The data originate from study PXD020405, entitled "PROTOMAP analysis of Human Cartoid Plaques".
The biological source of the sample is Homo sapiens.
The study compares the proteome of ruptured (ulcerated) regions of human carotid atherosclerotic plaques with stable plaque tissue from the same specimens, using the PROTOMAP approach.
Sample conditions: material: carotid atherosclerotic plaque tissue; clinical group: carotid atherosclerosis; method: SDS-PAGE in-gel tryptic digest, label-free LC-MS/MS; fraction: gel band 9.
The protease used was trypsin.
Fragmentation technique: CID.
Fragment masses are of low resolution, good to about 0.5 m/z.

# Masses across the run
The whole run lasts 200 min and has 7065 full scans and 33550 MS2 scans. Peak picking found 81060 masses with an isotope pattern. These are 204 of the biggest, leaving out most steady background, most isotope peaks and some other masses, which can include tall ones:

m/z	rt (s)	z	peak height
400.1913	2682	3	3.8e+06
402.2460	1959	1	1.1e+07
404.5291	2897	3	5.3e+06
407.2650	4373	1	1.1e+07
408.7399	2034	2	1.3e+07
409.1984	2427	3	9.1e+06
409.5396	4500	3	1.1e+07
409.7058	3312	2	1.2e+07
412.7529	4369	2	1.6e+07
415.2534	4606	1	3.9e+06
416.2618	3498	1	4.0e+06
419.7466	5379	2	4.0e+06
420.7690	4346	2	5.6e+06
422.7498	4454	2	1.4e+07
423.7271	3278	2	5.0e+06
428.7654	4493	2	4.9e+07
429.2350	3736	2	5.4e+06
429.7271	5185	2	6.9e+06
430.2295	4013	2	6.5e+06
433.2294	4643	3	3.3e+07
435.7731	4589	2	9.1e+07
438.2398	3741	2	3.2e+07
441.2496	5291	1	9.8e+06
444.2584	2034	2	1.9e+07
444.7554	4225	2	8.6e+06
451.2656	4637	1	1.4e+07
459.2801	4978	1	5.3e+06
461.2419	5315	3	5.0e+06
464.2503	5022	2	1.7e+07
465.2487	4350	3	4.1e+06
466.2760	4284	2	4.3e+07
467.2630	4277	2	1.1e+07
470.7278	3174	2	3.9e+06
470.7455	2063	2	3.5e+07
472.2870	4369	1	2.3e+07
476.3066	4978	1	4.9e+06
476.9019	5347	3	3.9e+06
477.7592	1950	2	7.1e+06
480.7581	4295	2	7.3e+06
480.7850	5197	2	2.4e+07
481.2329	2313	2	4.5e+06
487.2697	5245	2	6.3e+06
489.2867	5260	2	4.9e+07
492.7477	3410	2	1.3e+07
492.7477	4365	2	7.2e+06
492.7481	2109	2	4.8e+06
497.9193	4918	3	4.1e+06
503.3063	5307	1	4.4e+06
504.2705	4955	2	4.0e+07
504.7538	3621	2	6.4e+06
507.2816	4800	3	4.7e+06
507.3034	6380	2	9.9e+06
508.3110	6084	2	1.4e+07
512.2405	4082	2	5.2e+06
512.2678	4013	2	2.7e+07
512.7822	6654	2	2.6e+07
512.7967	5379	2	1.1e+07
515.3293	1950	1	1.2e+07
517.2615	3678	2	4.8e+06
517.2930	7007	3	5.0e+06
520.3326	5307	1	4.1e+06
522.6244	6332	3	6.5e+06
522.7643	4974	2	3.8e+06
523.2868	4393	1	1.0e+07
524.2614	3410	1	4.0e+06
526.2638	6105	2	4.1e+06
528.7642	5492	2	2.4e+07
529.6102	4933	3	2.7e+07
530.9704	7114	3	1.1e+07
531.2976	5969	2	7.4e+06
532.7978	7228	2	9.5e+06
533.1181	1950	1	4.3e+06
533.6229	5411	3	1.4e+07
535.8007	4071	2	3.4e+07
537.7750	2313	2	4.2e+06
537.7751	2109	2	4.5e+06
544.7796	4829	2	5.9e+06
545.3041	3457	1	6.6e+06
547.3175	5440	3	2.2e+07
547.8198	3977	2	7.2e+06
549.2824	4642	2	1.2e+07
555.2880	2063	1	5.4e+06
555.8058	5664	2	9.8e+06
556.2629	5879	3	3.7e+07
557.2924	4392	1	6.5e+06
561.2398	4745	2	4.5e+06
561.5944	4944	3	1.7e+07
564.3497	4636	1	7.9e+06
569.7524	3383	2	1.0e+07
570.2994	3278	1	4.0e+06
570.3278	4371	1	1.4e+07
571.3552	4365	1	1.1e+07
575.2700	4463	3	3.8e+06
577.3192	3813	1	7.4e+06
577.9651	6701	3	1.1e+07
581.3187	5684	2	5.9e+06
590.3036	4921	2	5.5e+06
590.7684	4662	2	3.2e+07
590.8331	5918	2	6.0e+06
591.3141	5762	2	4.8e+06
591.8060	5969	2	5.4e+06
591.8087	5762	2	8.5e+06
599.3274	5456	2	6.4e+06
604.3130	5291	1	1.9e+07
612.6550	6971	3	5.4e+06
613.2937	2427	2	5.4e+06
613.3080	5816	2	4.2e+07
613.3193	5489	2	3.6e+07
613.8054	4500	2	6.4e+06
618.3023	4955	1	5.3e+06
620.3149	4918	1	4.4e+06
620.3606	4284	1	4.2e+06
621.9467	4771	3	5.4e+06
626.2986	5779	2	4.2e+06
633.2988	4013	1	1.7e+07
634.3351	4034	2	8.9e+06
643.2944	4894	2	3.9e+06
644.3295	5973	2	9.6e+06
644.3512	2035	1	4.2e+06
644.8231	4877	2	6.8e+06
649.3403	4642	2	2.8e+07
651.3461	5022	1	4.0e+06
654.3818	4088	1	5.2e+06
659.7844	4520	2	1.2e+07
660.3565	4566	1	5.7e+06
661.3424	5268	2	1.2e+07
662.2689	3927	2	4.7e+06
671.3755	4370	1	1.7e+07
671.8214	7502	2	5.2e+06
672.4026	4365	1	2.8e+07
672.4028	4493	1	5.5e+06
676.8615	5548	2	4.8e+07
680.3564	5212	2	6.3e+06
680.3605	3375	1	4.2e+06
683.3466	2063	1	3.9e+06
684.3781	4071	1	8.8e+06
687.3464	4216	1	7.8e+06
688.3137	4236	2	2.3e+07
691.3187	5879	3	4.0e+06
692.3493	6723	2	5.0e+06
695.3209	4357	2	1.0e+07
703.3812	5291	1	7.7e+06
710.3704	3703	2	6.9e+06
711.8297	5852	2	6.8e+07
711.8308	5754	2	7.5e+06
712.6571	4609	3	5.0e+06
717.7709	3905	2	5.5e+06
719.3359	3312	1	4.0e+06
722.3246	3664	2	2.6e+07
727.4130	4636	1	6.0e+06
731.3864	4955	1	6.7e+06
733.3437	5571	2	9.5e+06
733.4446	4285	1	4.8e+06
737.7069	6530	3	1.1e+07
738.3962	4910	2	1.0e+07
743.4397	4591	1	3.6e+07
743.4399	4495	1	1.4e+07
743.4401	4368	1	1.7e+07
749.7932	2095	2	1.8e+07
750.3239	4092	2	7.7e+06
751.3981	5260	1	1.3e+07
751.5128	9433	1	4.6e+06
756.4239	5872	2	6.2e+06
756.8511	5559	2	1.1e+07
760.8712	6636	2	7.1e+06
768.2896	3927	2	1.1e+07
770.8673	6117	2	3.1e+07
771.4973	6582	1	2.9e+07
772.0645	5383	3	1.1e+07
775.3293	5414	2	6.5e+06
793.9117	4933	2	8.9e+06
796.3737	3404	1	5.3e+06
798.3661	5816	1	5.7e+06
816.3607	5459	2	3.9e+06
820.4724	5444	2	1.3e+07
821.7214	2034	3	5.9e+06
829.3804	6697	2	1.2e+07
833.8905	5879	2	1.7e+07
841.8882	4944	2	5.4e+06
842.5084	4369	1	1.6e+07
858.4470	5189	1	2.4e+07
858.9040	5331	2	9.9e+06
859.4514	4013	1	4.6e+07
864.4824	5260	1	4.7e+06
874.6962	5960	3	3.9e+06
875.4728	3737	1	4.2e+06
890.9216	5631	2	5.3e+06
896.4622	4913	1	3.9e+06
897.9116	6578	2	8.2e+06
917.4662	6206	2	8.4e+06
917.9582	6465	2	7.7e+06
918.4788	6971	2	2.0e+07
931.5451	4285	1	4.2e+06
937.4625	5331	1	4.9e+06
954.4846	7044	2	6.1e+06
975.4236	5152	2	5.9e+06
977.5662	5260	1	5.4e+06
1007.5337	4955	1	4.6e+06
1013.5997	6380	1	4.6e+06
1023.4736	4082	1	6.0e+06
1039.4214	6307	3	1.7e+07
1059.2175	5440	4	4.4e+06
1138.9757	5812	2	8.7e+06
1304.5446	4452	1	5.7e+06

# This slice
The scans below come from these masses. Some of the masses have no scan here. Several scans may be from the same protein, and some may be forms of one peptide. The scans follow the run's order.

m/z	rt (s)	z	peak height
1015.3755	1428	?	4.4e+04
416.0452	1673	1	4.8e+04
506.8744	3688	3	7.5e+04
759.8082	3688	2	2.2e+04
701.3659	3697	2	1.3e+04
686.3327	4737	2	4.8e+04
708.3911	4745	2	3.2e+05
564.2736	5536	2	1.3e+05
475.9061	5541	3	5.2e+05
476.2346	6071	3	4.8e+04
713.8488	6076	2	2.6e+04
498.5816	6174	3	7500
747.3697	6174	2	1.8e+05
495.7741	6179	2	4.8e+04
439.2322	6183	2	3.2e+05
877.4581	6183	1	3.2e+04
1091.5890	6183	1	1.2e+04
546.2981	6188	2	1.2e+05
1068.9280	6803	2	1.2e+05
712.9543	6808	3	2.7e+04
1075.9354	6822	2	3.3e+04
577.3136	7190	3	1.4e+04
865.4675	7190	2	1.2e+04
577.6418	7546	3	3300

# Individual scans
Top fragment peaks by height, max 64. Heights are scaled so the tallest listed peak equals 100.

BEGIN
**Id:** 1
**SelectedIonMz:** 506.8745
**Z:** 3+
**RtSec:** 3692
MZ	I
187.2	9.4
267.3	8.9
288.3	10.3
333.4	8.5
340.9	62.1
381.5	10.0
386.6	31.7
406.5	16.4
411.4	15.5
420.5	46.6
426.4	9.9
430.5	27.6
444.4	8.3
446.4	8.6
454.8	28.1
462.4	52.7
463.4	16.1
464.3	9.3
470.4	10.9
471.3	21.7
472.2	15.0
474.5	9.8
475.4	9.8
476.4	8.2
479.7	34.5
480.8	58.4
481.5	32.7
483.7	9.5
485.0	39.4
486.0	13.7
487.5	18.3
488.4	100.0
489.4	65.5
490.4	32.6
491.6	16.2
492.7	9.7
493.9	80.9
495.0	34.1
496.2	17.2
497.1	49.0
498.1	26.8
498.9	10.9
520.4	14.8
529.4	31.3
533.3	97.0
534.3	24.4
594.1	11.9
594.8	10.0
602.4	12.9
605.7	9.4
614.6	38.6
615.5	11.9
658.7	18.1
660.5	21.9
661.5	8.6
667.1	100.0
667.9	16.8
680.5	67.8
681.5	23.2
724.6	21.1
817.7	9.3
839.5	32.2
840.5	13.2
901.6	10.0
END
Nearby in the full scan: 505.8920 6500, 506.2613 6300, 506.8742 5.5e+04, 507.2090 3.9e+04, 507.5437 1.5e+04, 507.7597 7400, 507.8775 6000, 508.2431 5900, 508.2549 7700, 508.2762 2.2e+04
Matches:
* AATEC(+57.02)M(+15.99)C(+57.02)NLAM(+15.99)SK 90%
Assignments: 381.5: y3, 839.5: y7, 420.5: y7(2+), 493.9: y8(2+), 724.6: y12(2+), 533.3: b5, 680.5: b6, 681.5: b6 M+1

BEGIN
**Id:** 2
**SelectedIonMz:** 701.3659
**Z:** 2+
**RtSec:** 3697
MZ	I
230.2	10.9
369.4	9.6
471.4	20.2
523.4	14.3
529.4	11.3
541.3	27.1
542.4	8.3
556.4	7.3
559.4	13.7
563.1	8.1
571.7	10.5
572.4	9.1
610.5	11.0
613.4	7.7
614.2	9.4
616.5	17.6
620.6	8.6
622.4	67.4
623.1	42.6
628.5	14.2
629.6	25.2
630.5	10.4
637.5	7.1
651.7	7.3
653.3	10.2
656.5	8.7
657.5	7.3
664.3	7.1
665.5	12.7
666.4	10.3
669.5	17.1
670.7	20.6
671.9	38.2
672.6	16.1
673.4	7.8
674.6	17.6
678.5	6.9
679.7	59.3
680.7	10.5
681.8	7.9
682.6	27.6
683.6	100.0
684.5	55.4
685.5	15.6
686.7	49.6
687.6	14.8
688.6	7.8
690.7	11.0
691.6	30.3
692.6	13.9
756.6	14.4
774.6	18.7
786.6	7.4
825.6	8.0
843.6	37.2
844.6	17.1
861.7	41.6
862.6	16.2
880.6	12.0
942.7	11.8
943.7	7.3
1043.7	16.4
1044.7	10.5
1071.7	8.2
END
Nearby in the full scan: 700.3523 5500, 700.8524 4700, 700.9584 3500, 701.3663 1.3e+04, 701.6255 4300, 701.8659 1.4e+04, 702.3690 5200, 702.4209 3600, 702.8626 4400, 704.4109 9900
Matches:
* GTTVTVS(-18.01)SASPTSPK 75%
* GTTVT(-18.01)VSSASPTSPK 5%
* GTTVTVSS(-18.01)ASPTSPK 5%
The peaks do not settle the modification site.
Assignments, assuming the first: 529.4: y5, 616.5: y6, 774.6: y8, 843.6: y9, 942.7: y10, 1043.7: y11, 622.4: y13(2+), 559.4: b6, 628.5: b7, 786.6: b9, 1071.7: b12, 669.5: y7-18, 825.6: y9-18, 613.4: y13-18(2+), 610.5: b7-18, 844.6: y9 M+1, 943.7: y10 M+1, 1044.7: y11 M+1

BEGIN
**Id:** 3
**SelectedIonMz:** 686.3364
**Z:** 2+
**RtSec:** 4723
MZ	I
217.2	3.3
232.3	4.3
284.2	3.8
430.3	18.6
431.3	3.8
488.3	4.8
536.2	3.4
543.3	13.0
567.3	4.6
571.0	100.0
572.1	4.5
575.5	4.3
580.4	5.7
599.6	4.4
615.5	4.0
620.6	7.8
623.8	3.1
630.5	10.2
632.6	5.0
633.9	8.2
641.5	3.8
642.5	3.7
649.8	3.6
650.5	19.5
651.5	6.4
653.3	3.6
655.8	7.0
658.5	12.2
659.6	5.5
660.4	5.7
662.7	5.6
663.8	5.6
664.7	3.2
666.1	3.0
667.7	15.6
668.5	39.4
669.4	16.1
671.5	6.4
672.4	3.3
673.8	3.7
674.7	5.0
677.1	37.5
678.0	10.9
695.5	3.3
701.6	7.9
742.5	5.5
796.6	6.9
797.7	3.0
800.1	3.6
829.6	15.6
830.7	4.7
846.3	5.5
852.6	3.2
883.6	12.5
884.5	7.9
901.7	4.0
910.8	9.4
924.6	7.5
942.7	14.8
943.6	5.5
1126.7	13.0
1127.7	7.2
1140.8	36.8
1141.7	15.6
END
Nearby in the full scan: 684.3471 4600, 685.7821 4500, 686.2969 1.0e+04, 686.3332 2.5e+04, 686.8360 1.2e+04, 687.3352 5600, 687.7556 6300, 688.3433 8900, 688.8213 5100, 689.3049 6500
Matches:
* GC(+71.04)PDVQASLPDAK 30%
Assignments: 430.3: y4, 630.5: y6, 701.6: y7, 1140.8: y11, 571.0: y11(2+), 232.3: b2, 543.3: b5, 671.5: b6, 742.5: b7, 942.7: b9, 653.3: b6-18, 924.6: b9-18, 1126.7: a11, 829.6: y8 or b8, 677.1: parent-18(2+), 431.3: y4 M+1, 672.4: b6 M+1, 943.6: b9 M+1, 1141.7: y11 M+1

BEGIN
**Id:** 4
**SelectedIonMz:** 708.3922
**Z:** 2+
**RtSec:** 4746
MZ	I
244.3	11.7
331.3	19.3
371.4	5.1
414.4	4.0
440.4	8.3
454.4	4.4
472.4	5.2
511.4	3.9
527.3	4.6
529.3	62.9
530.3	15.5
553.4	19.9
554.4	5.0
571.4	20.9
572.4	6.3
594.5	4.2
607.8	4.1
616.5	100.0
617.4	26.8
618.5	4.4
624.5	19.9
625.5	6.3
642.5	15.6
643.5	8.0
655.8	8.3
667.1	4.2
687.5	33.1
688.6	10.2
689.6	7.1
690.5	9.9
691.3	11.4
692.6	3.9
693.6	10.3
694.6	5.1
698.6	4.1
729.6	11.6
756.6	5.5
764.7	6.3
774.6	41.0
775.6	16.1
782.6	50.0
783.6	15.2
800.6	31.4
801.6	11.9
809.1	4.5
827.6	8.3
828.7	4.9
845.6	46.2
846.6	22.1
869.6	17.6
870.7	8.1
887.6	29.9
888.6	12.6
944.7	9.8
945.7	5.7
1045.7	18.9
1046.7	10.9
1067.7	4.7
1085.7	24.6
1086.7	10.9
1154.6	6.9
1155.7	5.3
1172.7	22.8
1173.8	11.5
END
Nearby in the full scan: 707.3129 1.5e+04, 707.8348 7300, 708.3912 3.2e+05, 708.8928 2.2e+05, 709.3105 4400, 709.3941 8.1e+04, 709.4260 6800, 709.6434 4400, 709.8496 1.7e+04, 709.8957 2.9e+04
Matches:
* LQMRISAASSVPR 99%
Assignments: 371.4: y3, 616.5: y6, 687.5: y7, 774.6: y8, 887.6: y9, 529.3: b4, 642.5: b5, 729.6: b6, 800.6: b7, 1045.7: b10, 440.4: y4-18, 756.6: y8-18, 869.6: y9-18, 511.4: b4-18, 624.5: b5-18, 782.6: b7-18, 530.3: b4 M+1, 617.4: y6 M+1, 643.5: b5 M+1, 688.6: y7 M+1, 775.6: y8 M+1, 783.6: b7-18 M+1, 801.6: b7 M+1, 870.7: y9-18 M+1, 888.6: y9 M+1, 1046.7: b10 M+1

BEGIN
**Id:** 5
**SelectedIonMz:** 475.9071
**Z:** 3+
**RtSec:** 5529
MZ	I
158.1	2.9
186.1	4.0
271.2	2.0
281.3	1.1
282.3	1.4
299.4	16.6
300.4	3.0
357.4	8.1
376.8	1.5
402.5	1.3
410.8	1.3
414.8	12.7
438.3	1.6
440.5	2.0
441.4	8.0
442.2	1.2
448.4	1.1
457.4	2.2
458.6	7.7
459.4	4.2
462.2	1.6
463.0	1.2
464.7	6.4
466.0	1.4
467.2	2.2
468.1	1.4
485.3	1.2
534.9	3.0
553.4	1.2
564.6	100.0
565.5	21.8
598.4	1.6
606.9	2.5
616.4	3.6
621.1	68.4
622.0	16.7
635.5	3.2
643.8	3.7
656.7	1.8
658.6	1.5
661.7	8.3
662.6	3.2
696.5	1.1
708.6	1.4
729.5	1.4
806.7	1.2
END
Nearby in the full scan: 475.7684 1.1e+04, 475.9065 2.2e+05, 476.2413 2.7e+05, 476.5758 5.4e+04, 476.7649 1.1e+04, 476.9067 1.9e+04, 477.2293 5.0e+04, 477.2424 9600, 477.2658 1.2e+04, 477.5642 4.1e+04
Matches:
* NAIWIDC(+57.02)GIHAR 99%
Assignments: 414.8: y7(2+), 564.6: y9(2+), 621.1: y10(2+), 186.1: b2, 299.4: b3, 467.2: b4-18, 271.2: a3, 357.4: y6(2+) or b6(2+)

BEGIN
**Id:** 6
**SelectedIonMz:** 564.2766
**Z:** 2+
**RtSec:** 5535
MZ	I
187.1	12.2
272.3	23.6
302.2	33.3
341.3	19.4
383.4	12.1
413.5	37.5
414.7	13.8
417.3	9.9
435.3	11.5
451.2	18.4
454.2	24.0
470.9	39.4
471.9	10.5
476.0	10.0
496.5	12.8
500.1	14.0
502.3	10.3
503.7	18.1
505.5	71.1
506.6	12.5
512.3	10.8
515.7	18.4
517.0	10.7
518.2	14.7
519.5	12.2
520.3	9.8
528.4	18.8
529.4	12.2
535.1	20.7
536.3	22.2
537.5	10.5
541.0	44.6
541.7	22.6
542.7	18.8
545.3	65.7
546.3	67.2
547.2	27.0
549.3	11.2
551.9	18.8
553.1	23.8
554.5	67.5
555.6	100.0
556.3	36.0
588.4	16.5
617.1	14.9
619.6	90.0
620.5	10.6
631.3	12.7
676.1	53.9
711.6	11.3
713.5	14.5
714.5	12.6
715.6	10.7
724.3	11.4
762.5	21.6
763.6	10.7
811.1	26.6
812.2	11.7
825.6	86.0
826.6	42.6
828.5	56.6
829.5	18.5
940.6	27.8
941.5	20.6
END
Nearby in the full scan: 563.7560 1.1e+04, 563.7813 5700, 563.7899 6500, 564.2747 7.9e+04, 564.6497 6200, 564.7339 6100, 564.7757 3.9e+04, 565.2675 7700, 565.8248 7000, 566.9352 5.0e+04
Matches:
* WIDC(+57.02)GIHAR 99%
Assignments: 383.4: y3, 496.5: y4, 713.5: y6, 828.5: y7, 536.3: y5-17, 272.3: a2, 555.6: parent-18(2+), 829.5: y7 M+1

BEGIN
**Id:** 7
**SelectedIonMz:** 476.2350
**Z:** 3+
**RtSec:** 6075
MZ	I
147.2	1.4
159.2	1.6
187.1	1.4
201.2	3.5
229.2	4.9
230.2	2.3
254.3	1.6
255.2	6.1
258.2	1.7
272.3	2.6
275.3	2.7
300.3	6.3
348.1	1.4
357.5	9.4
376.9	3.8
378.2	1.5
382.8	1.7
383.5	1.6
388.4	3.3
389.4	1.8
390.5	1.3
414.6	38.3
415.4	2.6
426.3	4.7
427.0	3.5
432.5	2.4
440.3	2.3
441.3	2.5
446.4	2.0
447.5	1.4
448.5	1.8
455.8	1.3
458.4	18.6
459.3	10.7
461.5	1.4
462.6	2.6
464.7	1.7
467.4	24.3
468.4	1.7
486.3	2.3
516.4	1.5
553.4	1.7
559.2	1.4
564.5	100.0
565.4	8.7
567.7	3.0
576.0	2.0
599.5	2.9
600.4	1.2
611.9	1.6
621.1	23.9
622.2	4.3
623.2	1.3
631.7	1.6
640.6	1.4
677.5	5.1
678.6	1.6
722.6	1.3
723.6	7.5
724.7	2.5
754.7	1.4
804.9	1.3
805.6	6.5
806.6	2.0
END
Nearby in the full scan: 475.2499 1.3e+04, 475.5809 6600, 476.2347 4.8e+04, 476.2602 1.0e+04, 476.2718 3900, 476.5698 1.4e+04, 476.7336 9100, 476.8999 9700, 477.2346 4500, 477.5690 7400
Matches:
* N(+0.98)AIWIDC(+57.02)GIHAR 98%
Assignments: 357.5: y6(2+), 564.5: y9(2+), 621.1: y10(2+), 486.3: b4, 599.5: b5, 229.2: y2-17, 272.3: a3, 414.6: y7(2+) or y10(3+), 600.4: b5 M+1

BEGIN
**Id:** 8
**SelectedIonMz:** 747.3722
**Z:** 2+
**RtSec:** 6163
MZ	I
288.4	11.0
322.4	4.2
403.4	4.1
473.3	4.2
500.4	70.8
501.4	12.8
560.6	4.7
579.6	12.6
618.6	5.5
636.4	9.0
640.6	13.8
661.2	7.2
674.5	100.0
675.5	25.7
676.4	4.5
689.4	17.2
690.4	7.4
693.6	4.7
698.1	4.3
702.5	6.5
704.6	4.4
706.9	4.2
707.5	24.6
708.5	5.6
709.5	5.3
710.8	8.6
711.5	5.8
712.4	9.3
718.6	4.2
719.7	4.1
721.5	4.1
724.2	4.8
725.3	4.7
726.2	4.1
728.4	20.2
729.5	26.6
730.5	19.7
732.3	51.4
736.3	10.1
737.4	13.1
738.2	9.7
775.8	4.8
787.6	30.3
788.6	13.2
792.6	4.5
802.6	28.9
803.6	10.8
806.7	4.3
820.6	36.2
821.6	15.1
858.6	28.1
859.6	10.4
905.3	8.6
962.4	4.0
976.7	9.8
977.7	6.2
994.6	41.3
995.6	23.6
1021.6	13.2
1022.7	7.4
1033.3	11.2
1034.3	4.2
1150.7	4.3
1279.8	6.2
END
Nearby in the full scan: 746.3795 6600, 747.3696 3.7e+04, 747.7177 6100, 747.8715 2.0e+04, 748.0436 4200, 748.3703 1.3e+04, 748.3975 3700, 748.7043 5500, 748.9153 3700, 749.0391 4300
Matches:
* TIEEYAIC(+71.04)PDLR 90%
Assignments: 288.4: y2, 403.4: y3, 500.4: y4, 674.5: y5, 787.6: y6, 858.6: y7, 1021.6: y8, 1150.7: y9, 1279.8: y10, 640.6: y10(2+), 473.3: b4, 636.4: b5, 707.5: b6, 820.6: b7, 994.6: b8, 689.4: b6-18, 802.6: b7-18, 976.7: b8-18, 792.6: a7, 501.4: y4 M+1, 675.5: y5 M+1, 690.4: b6-18 M+1, 708.5: b6 M+1, 788.6: y6 M+1, 803.6: b7-18 M+1, 821.6: b7 M+1, 859.6: y7 M+1, 977.7: b8-18 M+1, 995.6: b8 M+1, 1022.7: y8 M+1

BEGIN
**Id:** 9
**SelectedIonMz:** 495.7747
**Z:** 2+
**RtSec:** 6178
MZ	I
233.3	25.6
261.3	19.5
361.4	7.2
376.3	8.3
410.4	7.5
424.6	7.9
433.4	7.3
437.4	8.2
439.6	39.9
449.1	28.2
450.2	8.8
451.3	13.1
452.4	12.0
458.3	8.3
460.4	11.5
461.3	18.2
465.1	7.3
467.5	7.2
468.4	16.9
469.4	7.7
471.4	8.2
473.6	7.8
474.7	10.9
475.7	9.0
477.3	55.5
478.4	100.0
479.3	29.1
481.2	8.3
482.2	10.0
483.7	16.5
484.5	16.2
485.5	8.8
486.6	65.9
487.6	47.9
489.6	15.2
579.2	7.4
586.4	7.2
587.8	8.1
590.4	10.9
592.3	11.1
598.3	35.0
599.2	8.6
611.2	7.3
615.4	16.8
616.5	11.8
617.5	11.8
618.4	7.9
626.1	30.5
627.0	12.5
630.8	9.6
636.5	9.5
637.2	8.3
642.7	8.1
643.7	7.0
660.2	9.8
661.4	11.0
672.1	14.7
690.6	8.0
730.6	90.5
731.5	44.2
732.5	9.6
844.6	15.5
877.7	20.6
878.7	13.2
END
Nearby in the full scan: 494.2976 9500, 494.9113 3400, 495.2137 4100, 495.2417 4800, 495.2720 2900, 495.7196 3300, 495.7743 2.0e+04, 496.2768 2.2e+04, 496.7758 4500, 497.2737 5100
Matches:
* IFDFHAIK 99%
Assignments: 468.4: y4, 615.4: y5, 730.6: y6, 877.7: y7, 439.6: y7(2+), 261.3: b2, 376.3: b3, 844.6: b7, 233.3: a2, 486.6: parent-18(2+), 878.7: y7 M+1

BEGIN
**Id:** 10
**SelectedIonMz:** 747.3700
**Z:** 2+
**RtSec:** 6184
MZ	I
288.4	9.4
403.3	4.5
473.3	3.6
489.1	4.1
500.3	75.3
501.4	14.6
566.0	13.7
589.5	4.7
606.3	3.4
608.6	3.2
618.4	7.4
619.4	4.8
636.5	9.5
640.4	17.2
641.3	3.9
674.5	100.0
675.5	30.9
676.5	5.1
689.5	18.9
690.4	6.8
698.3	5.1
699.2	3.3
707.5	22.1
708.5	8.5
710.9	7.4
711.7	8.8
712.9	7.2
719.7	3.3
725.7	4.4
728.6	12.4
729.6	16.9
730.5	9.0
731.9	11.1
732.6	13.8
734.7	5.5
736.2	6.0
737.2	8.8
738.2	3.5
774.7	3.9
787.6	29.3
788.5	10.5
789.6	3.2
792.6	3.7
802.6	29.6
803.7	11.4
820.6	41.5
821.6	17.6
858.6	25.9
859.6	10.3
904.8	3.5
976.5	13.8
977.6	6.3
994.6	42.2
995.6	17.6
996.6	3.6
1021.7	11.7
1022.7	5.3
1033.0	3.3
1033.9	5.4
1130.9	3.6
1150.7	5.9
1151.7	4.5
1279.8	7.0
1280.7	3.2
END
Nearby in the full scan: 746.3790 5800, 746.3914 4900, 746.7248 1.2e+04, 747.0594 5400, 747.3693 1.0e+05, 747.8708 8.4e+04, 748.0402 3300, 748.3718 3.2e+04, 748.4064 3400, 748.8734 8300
Same precursor as scan 8 and at about the same time. Shared peaks include that scan's y4, y5, y6, y7, y8, y9, y10 and y10(2+).
Matches:
* TIEEYAIC(+71.04)PDLR 90%
Assignments: 288.4: y2, 403.3: y3, 500.3: y4, 674.5: y5, 787.6: y6, 858.6: y7, 1021.7: y8, 1150.7: y9, 1279.8: y10, 640.4: y10(2+), 473.3: b4, 636.5: b5, 707.5: b6, 820.6: b7, 994.6: b8, 618.4: b5-18, 689.5: b6-18, 802.6: b7-18, 976.5: b8-18, 608.6: a5, 792.6: a7, 501.4: y4 M+1, 675.5: y5 M+1, 690.4: b6-18 M+1, 708.5: b6 M+1, 788.5: y6 M+1, 803.7: b7-18 M+1, 821.6: b7 M+1, 859.6: y7 M+1, 995.6: b8 M+1, 1022.7: y8 M+1, 1151.7: y9 M+1, 1280.7: y10 M+1

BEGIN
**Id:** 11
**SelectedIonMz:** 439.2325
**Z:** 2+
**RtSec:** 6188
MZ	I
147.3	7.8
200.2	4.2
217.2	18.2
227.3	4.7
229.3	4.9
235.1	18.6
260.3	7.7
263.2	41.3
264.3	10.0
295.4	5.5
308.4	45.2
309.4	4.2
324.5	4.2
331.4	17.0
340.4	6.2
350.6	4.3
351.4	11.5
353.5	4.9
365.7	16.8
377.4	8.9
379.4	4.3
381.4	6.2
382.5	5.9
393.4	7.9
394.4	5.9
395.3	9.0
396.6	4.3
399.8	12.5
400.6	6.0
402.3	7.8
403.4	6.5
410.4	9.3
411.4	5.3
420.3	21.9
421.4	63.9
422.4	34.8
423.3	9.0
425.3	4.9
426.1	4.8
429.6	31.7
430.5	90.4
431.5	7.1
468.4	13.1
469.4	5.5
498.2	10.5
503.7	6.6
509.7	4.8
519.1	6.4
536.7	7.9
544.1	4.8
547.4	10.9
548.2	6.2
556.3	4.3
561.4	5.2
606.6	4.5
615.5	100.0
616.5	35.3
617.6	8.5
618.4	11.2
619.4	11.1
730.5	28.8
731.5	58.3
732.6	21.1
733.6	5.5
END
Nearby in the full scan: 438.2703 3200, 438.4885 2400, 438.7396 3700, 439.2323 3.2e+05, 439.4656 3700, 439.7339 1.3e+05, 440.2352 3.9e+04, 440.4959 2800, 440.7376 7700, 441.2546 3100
Relative to scan 9, this peptide measures about 113.08 Da lighter. Recurring here: scan 9's y4, y5 and y6. Shifted by that mass: scan 9's b3 to 263.2 (b2 here), b7 to 731.5 (b6 here).
Matches:
* FDFHAIK 98%
Assignments: 147.3: y1, 260.3: y2, 331.4: y3, 468.4: y4, 615.5: y5, 308.4: y5(2+), 730.5: y6, 263.2: b2, 410.4: b3, 547.4: b4, 618.4: b5, 731.5: b6, 235.1: a2 or y4(2+), 430.5: parent-18(2+), 469.4: y4 M+1, 616.5: y5 M+1, 732.6: b6 M+1

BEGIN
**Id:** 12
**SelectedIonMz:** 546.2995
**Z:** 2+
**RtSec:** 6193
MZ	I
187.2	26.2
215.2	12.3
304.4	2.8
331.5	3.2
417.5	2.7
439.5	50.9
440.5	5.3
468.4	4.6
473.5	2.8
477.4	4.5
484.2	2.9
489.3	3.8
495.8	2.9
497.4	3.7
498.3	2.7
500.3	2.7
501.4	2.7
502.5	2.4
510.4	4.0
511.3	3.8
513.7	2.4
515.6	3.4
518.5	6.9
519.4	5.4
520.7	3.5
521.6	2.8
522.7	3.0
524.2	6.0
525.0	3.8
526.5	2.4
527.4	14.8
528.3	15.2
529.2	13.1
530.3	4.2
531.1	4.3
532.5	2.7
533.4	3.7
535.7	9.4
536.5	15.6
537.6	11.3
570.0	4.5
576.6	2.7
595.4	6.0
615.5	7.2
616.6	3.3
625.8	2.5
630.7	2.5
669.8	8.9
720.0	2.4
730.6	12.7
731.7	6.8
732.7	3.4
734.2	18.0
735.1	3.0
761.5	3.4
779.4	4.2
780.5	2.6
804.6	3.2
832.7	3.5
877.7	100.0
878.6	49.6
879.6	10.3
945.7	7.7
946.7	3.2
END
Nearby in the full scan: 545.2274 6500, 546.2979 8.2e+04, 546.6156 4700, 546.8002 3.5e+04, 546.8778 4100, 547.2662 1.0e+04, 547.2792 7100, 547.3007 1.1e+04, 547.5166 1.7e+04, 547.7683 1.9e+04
Relative to scan 9, this peptide measures about 101.05 Da heavier. Recurring here: that scan's y4, y5, y6, y7 and y7(2+). Moved by the same mass: that scan's b3 to 477.4 (b4 here), b7 to 945.7 (b8 here).
Matches:
* TIFDFHAIK 99%
Assignments: 331.5: y3, 468.4: y4, 615.5: y5, 730.6: y6, 877.7: y7, 439.5: y7(2+), 215.2: b2, 477.4: b4, 761.5: b6, 832.7: b7, 945.7: b8, 187.2: a2, 616.6: y5 M+1, 731.7: y6 M+1, 878.6: y7 M+1, 946.7: b8 M+1

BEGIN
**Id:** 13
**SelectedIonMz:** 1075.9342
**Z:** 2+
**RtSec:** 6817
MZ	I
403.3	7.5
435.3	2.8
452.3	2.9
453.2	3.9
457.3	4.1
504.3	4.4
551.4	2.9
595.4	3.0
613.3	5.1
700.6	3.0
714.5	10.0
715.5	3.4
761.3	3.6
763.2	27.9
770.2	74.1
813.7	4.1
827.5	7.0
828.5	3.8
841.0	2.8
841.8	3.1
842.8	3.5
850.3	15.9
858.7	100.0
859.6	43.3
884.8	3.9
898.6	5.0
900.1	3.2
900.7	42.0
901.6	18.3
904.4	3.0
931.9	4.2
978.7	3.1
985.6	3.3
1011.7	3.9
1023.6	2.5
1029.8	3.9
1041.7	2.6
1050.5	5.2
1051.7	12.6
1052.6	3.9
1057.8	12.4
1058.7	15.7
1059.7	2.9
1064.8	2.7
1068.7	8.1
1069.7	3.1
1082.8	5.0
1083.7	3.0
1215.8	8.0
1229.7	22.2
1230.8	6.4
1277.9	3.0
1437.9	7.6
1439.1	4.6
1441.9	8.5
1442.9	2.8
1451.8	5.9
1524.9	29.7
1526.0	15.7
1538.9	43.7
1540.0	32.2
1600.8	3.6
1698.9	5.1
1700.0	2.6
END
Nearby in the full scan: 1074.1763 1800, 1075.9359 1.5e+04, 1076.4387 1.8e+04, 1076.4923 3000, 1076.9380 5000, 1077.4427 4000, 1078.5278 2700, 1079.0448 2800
Matches:
* EC(+57.02)YC(+57.02)PPDFPSALYC(+71.04)DSR 70%
Assignments: 551.4: y4, 714.5: y5, 827.5: y6, 898.6: y7, 985.6: y8, 1082.8: y9, 1229.7: y10, 1441.9: y12, 1538.9: y13, 770.2: y13(2+), 1698.9: y14, 850.3: y14(2+), 1011.7: y16(2+), 453.2: b3, 613.3: b4, 1437.9: b12, 1600.8: b13, 1064.8: y9-18, 435.3: b3-18, 595.4: b4-18, 904.4: b7-18, 1051.7: b8-18, 1041.7: a8, 715.5: y5 M+1, 828.5: y6 M+1, 1052.6: b8-18 M+1, 1083.7: y9 M+1, 1230.8: y10 M+1, 1439.1: b12 M+1, 1442.9: y12 M+1, 1540.0: y13 M+1, 1700.0: y14 M+1

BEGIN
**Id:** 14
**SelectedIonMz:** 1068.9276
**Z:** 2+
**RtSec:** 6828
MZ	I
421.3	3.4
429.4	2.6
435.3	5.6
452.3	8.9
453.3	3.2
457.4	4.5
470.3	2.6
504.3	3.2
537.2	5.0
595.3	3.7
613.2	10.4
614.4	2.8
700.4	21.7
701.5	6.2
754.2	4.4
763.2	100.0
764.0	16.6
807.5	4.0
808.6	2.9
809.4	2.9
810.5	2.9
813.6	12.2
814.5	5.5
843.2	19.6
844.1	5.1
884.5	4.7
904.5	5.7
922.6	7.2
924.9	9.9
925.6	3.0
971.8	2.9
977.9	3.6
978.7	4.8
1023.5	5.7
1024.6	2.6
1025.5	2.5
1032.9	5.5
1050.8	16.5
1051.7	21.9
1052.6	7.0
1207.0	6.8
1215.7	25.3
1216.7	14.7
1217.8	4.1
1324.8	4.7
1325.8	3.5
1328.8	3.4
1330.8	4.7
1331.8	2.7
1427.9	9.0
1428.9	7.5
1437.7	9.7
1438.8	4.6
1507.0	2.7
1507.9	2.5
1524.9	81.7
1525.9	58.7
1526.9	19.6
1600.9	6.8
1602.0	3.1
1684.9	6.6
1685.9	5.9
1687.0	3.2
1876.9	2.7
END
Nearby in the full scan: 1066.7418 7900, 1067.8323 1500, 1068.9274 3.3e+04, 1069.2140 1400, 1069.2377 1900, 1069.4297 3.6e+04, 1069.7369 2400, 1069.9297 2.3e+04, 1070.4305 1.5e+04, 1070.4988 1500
Matches:
* EC(+57.02)YC(+57.02)PPDFPSALYC(+57.02)DSR 99%
Assignments: 700.4: y5, 813.6: y6, 884.5: y7, 1215.7: y10, 1330.8: y11, 1427.9: y12, 1524.9: y13, 763.2: y13(2+), 1684.9: y14, 843.2: y14(2+), 924.9: y15(2+), 453.3: b3, 613.2: b4, 807.5: b6, 922.6: b7, 1324.8: b11, 1437.7: b12, 1600.9: b13, 1051.7: y9-17, 1507.0: y13-18, 435.3: b3-18, 595.3: b4-18, 904.5: b7-18, 614.4: b4 M+1, 701.5: y5 M+1, 814.5: y6 M+1, 1052.6: y9-17 M+1, 1216.7: y10 M+1, 1325.8: b11 M+1, 1331.8: y11 M+1, 1428.9: y12 M+1, 1438.8: b12 M+1, 1525.9: y13 M+1, 1602.0: b13 M+1, 1685.9: y14 M+1

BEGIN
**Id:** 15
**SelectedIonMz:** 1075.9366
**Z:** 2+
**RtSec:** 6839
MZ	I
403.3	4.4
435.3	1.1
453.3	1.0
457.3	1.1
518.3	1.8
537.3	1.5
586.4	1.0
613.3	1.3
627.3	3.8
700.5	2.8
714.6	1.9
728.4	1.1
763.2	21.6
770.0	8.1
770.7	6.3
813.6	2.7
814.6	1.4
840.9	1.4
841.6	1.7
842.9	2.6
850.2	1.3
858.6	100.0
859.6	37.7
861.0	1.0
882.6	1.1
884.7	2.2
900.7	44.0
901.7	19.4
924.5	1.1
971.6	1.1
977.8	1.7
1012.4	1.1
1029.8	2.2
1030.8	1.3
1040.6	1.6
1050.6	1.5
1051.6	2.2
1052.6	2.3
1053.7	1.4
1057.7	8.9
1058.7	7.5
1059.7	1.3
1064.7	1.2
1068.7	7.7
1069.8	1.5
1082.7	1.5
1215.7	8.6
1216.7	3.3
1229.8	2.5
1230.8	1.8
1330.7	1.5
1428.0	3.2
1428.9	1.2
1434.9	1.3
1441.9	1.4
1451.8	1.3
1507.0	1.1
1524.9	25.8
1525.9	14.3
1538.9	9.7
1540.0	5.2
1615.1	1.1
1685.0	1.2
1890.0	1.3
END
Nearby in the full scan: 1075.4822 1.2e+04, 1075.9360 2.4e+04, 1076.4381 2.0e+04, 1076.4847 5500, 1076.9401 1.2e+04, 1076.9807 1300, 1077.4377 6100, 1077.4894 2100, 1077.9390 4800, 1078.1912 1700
Against scan 14, this peptide measures about 14.02 Da heavier. Recurring here: scan 14's y5, y6, y7, y10, y12, y13 and y13(2+). Moved by the same mass: that scan's b4 to 627.3, b12 to 1451.8.
Matches:
* EC(+57.02)YC(+71.04)PPDFPSALYC(+57.02)DSR 90%
Assignments: 700.5: y5, 813.6: y6, 884.7: y7, 1068.7: y9, 1215.7: y10, 1428.0: y12, 1524.9: y13, 763.2: y13(2+), 627.3: b4, 1451.8: b12, 1051.6: y9-17, 814.6: y6 M+1, 1069.8: y9 M+1, 1216.7: y10 M+1, 1428.9: y12 M+1, 1525.9: y13 M+1

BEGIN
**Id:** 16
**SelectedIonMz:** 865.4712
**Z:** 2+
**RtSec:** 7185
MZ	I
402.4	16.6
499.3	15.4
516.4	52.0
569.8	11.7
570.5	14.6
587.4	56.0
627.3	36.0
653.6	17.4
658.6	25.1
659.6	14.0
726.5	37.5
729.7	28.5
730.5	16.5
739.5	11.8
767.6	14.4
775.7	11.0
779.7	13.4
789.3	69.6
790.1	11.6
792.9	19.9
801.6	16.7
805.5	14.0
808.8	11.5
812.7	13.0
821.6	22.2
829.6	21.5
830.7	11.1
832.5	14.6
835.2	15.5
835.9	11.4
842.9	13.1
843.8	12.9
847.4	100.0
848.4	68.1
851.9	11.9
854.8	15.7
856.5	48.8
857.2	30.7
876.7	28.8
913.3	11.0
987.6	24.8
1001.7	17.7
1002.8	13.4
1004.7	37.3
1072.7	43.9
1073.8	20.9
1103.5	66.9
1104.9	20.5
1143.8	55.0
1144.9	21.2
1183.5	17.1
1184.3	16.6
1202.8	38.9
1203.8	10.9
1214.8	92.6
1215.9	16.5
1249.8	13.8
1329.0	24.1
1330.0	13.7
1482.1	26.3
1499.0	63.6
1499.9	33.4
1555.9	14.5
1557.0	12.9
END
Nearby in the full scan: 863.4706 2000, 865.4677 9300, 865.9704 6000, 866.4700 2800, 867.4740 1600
Matches:
* TAIEIVVQM(+15.99)AAANGIGR 99%
Assignments: 402.4: y4, 516.4: y5, 587.4: y6, 729.7: y8, 876.7: y9, 1004.7: y10, 1103.5: y11, 1202.8: y12, 779.7: y15(2+), 627.3: b6, 726.5: b7, 854.8: b8, 1001.7: b9, 1072.7: b10, 1143.8: b11, 1214.8: b12, 1329.0: b13, 1499.0: b15, 1555.9: b16, 499.3: y5-17, 570.5: y6-17, 987.6: y10-17, 658.6: y7 or y13(2+), 856.5: parent-18(2+), 730.5: y8 M+1, 1002.8: b9 M+1, 1073.8: b10 M+1, 1144.9: b11 M+1, 1203.8: y12 M+1, 1215.9: b12 M+1, 1330.0: b13 M+1, 1499.9: b15 M+1, 1557.0: b16 M+1

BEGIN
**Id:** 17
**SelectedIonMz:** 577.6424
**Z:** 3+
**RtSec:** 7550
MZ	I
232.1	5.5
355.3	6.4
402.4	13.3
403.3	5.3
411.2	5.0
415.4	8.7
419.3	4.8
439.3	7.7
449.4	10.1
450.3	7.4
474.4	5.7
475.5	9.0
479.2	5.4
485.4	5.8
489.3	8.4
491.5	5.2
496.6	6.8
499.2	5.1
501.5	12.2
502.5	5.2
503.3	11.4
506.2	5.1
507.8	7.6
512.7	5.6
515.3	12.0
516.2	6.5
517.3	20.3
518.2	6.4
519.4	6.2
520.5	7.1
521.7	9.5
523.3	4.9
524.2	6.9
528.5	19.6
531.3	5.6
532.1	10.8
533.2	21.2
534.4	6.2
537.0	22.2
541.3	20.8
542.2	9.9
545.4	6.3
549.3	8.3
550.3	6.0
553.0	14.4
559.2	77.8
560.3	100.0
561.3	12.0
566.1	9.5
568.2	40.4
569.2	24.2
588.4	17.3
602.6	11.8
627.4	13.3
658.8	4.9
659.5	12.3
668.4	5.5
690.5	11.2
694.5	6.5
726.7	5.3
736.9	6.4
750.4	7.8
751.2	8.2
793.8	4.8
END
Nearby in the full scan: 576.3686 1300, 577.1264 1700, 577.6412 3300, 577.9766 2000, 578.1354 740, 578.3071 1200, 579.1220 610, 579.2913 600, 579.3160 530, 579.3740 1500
Matches:
* TAIEIVVQM(+15.99)AAAN(+0.98)GIGR 95%
Assignments: 232.1: y2, 402.4: y4, 517.3: y5, 588.4: y6, 659.5: y7, 439.3: y9(2+), 503.3: y10(2+), 553.0: y11(2+), 602.6: y12(2+), 415.4: b4, 528.5: b5, 627.4: b6, 501.5: b9(2+), 537.0: b10(2+), 518.2: y5 M+1

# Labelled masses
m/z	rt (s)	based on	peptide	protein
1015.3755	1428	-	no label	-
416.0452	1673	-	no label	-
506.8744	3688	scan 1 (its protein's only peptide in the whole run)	AATEC(+57.02)M(+15.99)C(+57.02)NLAM(+15.99)SK	UNC45A (rests on one peptide)
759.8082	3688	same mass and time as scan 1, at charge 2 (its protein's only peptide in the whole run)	AATEC(+57.02)M(+15.99)C(+57.02)NLAM(+15.99)SK	UNC45A (rests on one peptide)
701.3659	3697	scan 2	GTTVTVS(-18.01)SASPTSPK (site uncertain)	Immunoglobulin alpha-2 heavy chain (P0DOX2)
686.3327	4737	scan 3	GC(+71.04)PDVQASLPDAK (only a guess)	PGLYRP2, if the peptide is right
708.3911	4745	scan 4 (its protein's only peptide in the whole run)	LQMRISAASSVPR	SH3GL3 (rests on one peptide)
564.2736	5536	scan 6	WIDC(+57.02)GIHAR	CPB2 (or a close relative)
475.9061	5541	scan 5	NAIWIDC(+57.02)GIHAR	CPB2
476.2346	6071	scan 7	N(+0.98)AIWIDC(+57.02)GIHAR	CPB2
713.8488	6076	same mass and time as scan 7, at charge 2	N(+0.98)AIWIDC(+57.02)GIHAR	CPB2
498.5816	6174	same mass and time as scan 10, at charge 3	TIEEYAIC(+71.04)PDLR	PGM5
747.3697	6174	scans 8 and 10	TIEEYAIC(+71.04)PDLR	PGM5
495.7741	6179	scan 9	IFDFHAIK	PGM5
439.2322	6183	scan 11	FDFHAIK	PGM5
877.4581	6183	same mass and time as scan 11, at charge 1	FDFHAIK	PGM5
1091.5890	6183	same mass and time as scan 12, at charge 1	TIFDFHAIK	PGM5
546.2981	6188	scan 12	TIFDFHAIK	PGM5
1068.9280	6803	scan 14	EC(+57.02)YC(+57.02)PPDFPSALYC(+57.02)DSR	PRELP
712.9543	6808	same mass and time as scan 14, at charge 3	EC(+57.02)YC(+57.02)PPDFPSALYC(+57.02)DSR	PRELP
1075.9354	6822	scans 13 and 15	EC(+57.02)YC(+71.04)PPDFPSALYC(+57.02)DSR	PRELP
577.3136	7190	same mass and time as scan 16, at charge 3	TAIEIVVQM(+15.99)AAANGIGR	PGM5
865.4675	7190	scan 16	TAIEIVVQM(+15.99)AAANGIGR	PGM5
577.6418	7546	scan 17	TAIEIVVQM(+15.99)AAAN(+0.98)GIGR	PGM5

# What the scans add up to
- Scans 5, 6 and 7: 2 peptides of Carboxypeptidase B2 (CPB2, Q96IY4). These scans cover residues 172-183 of its 423 residues. 1 of the peptides could also come from a close relative.
- Scans 8, 9, 10, 11, 12, 16 and 17: 5 peptides of Phosphoglucomutase-like protein 5 (PGM5, Q15124). These scans cover residues 74-90, 158-169 and 206-214 of its 567 residues.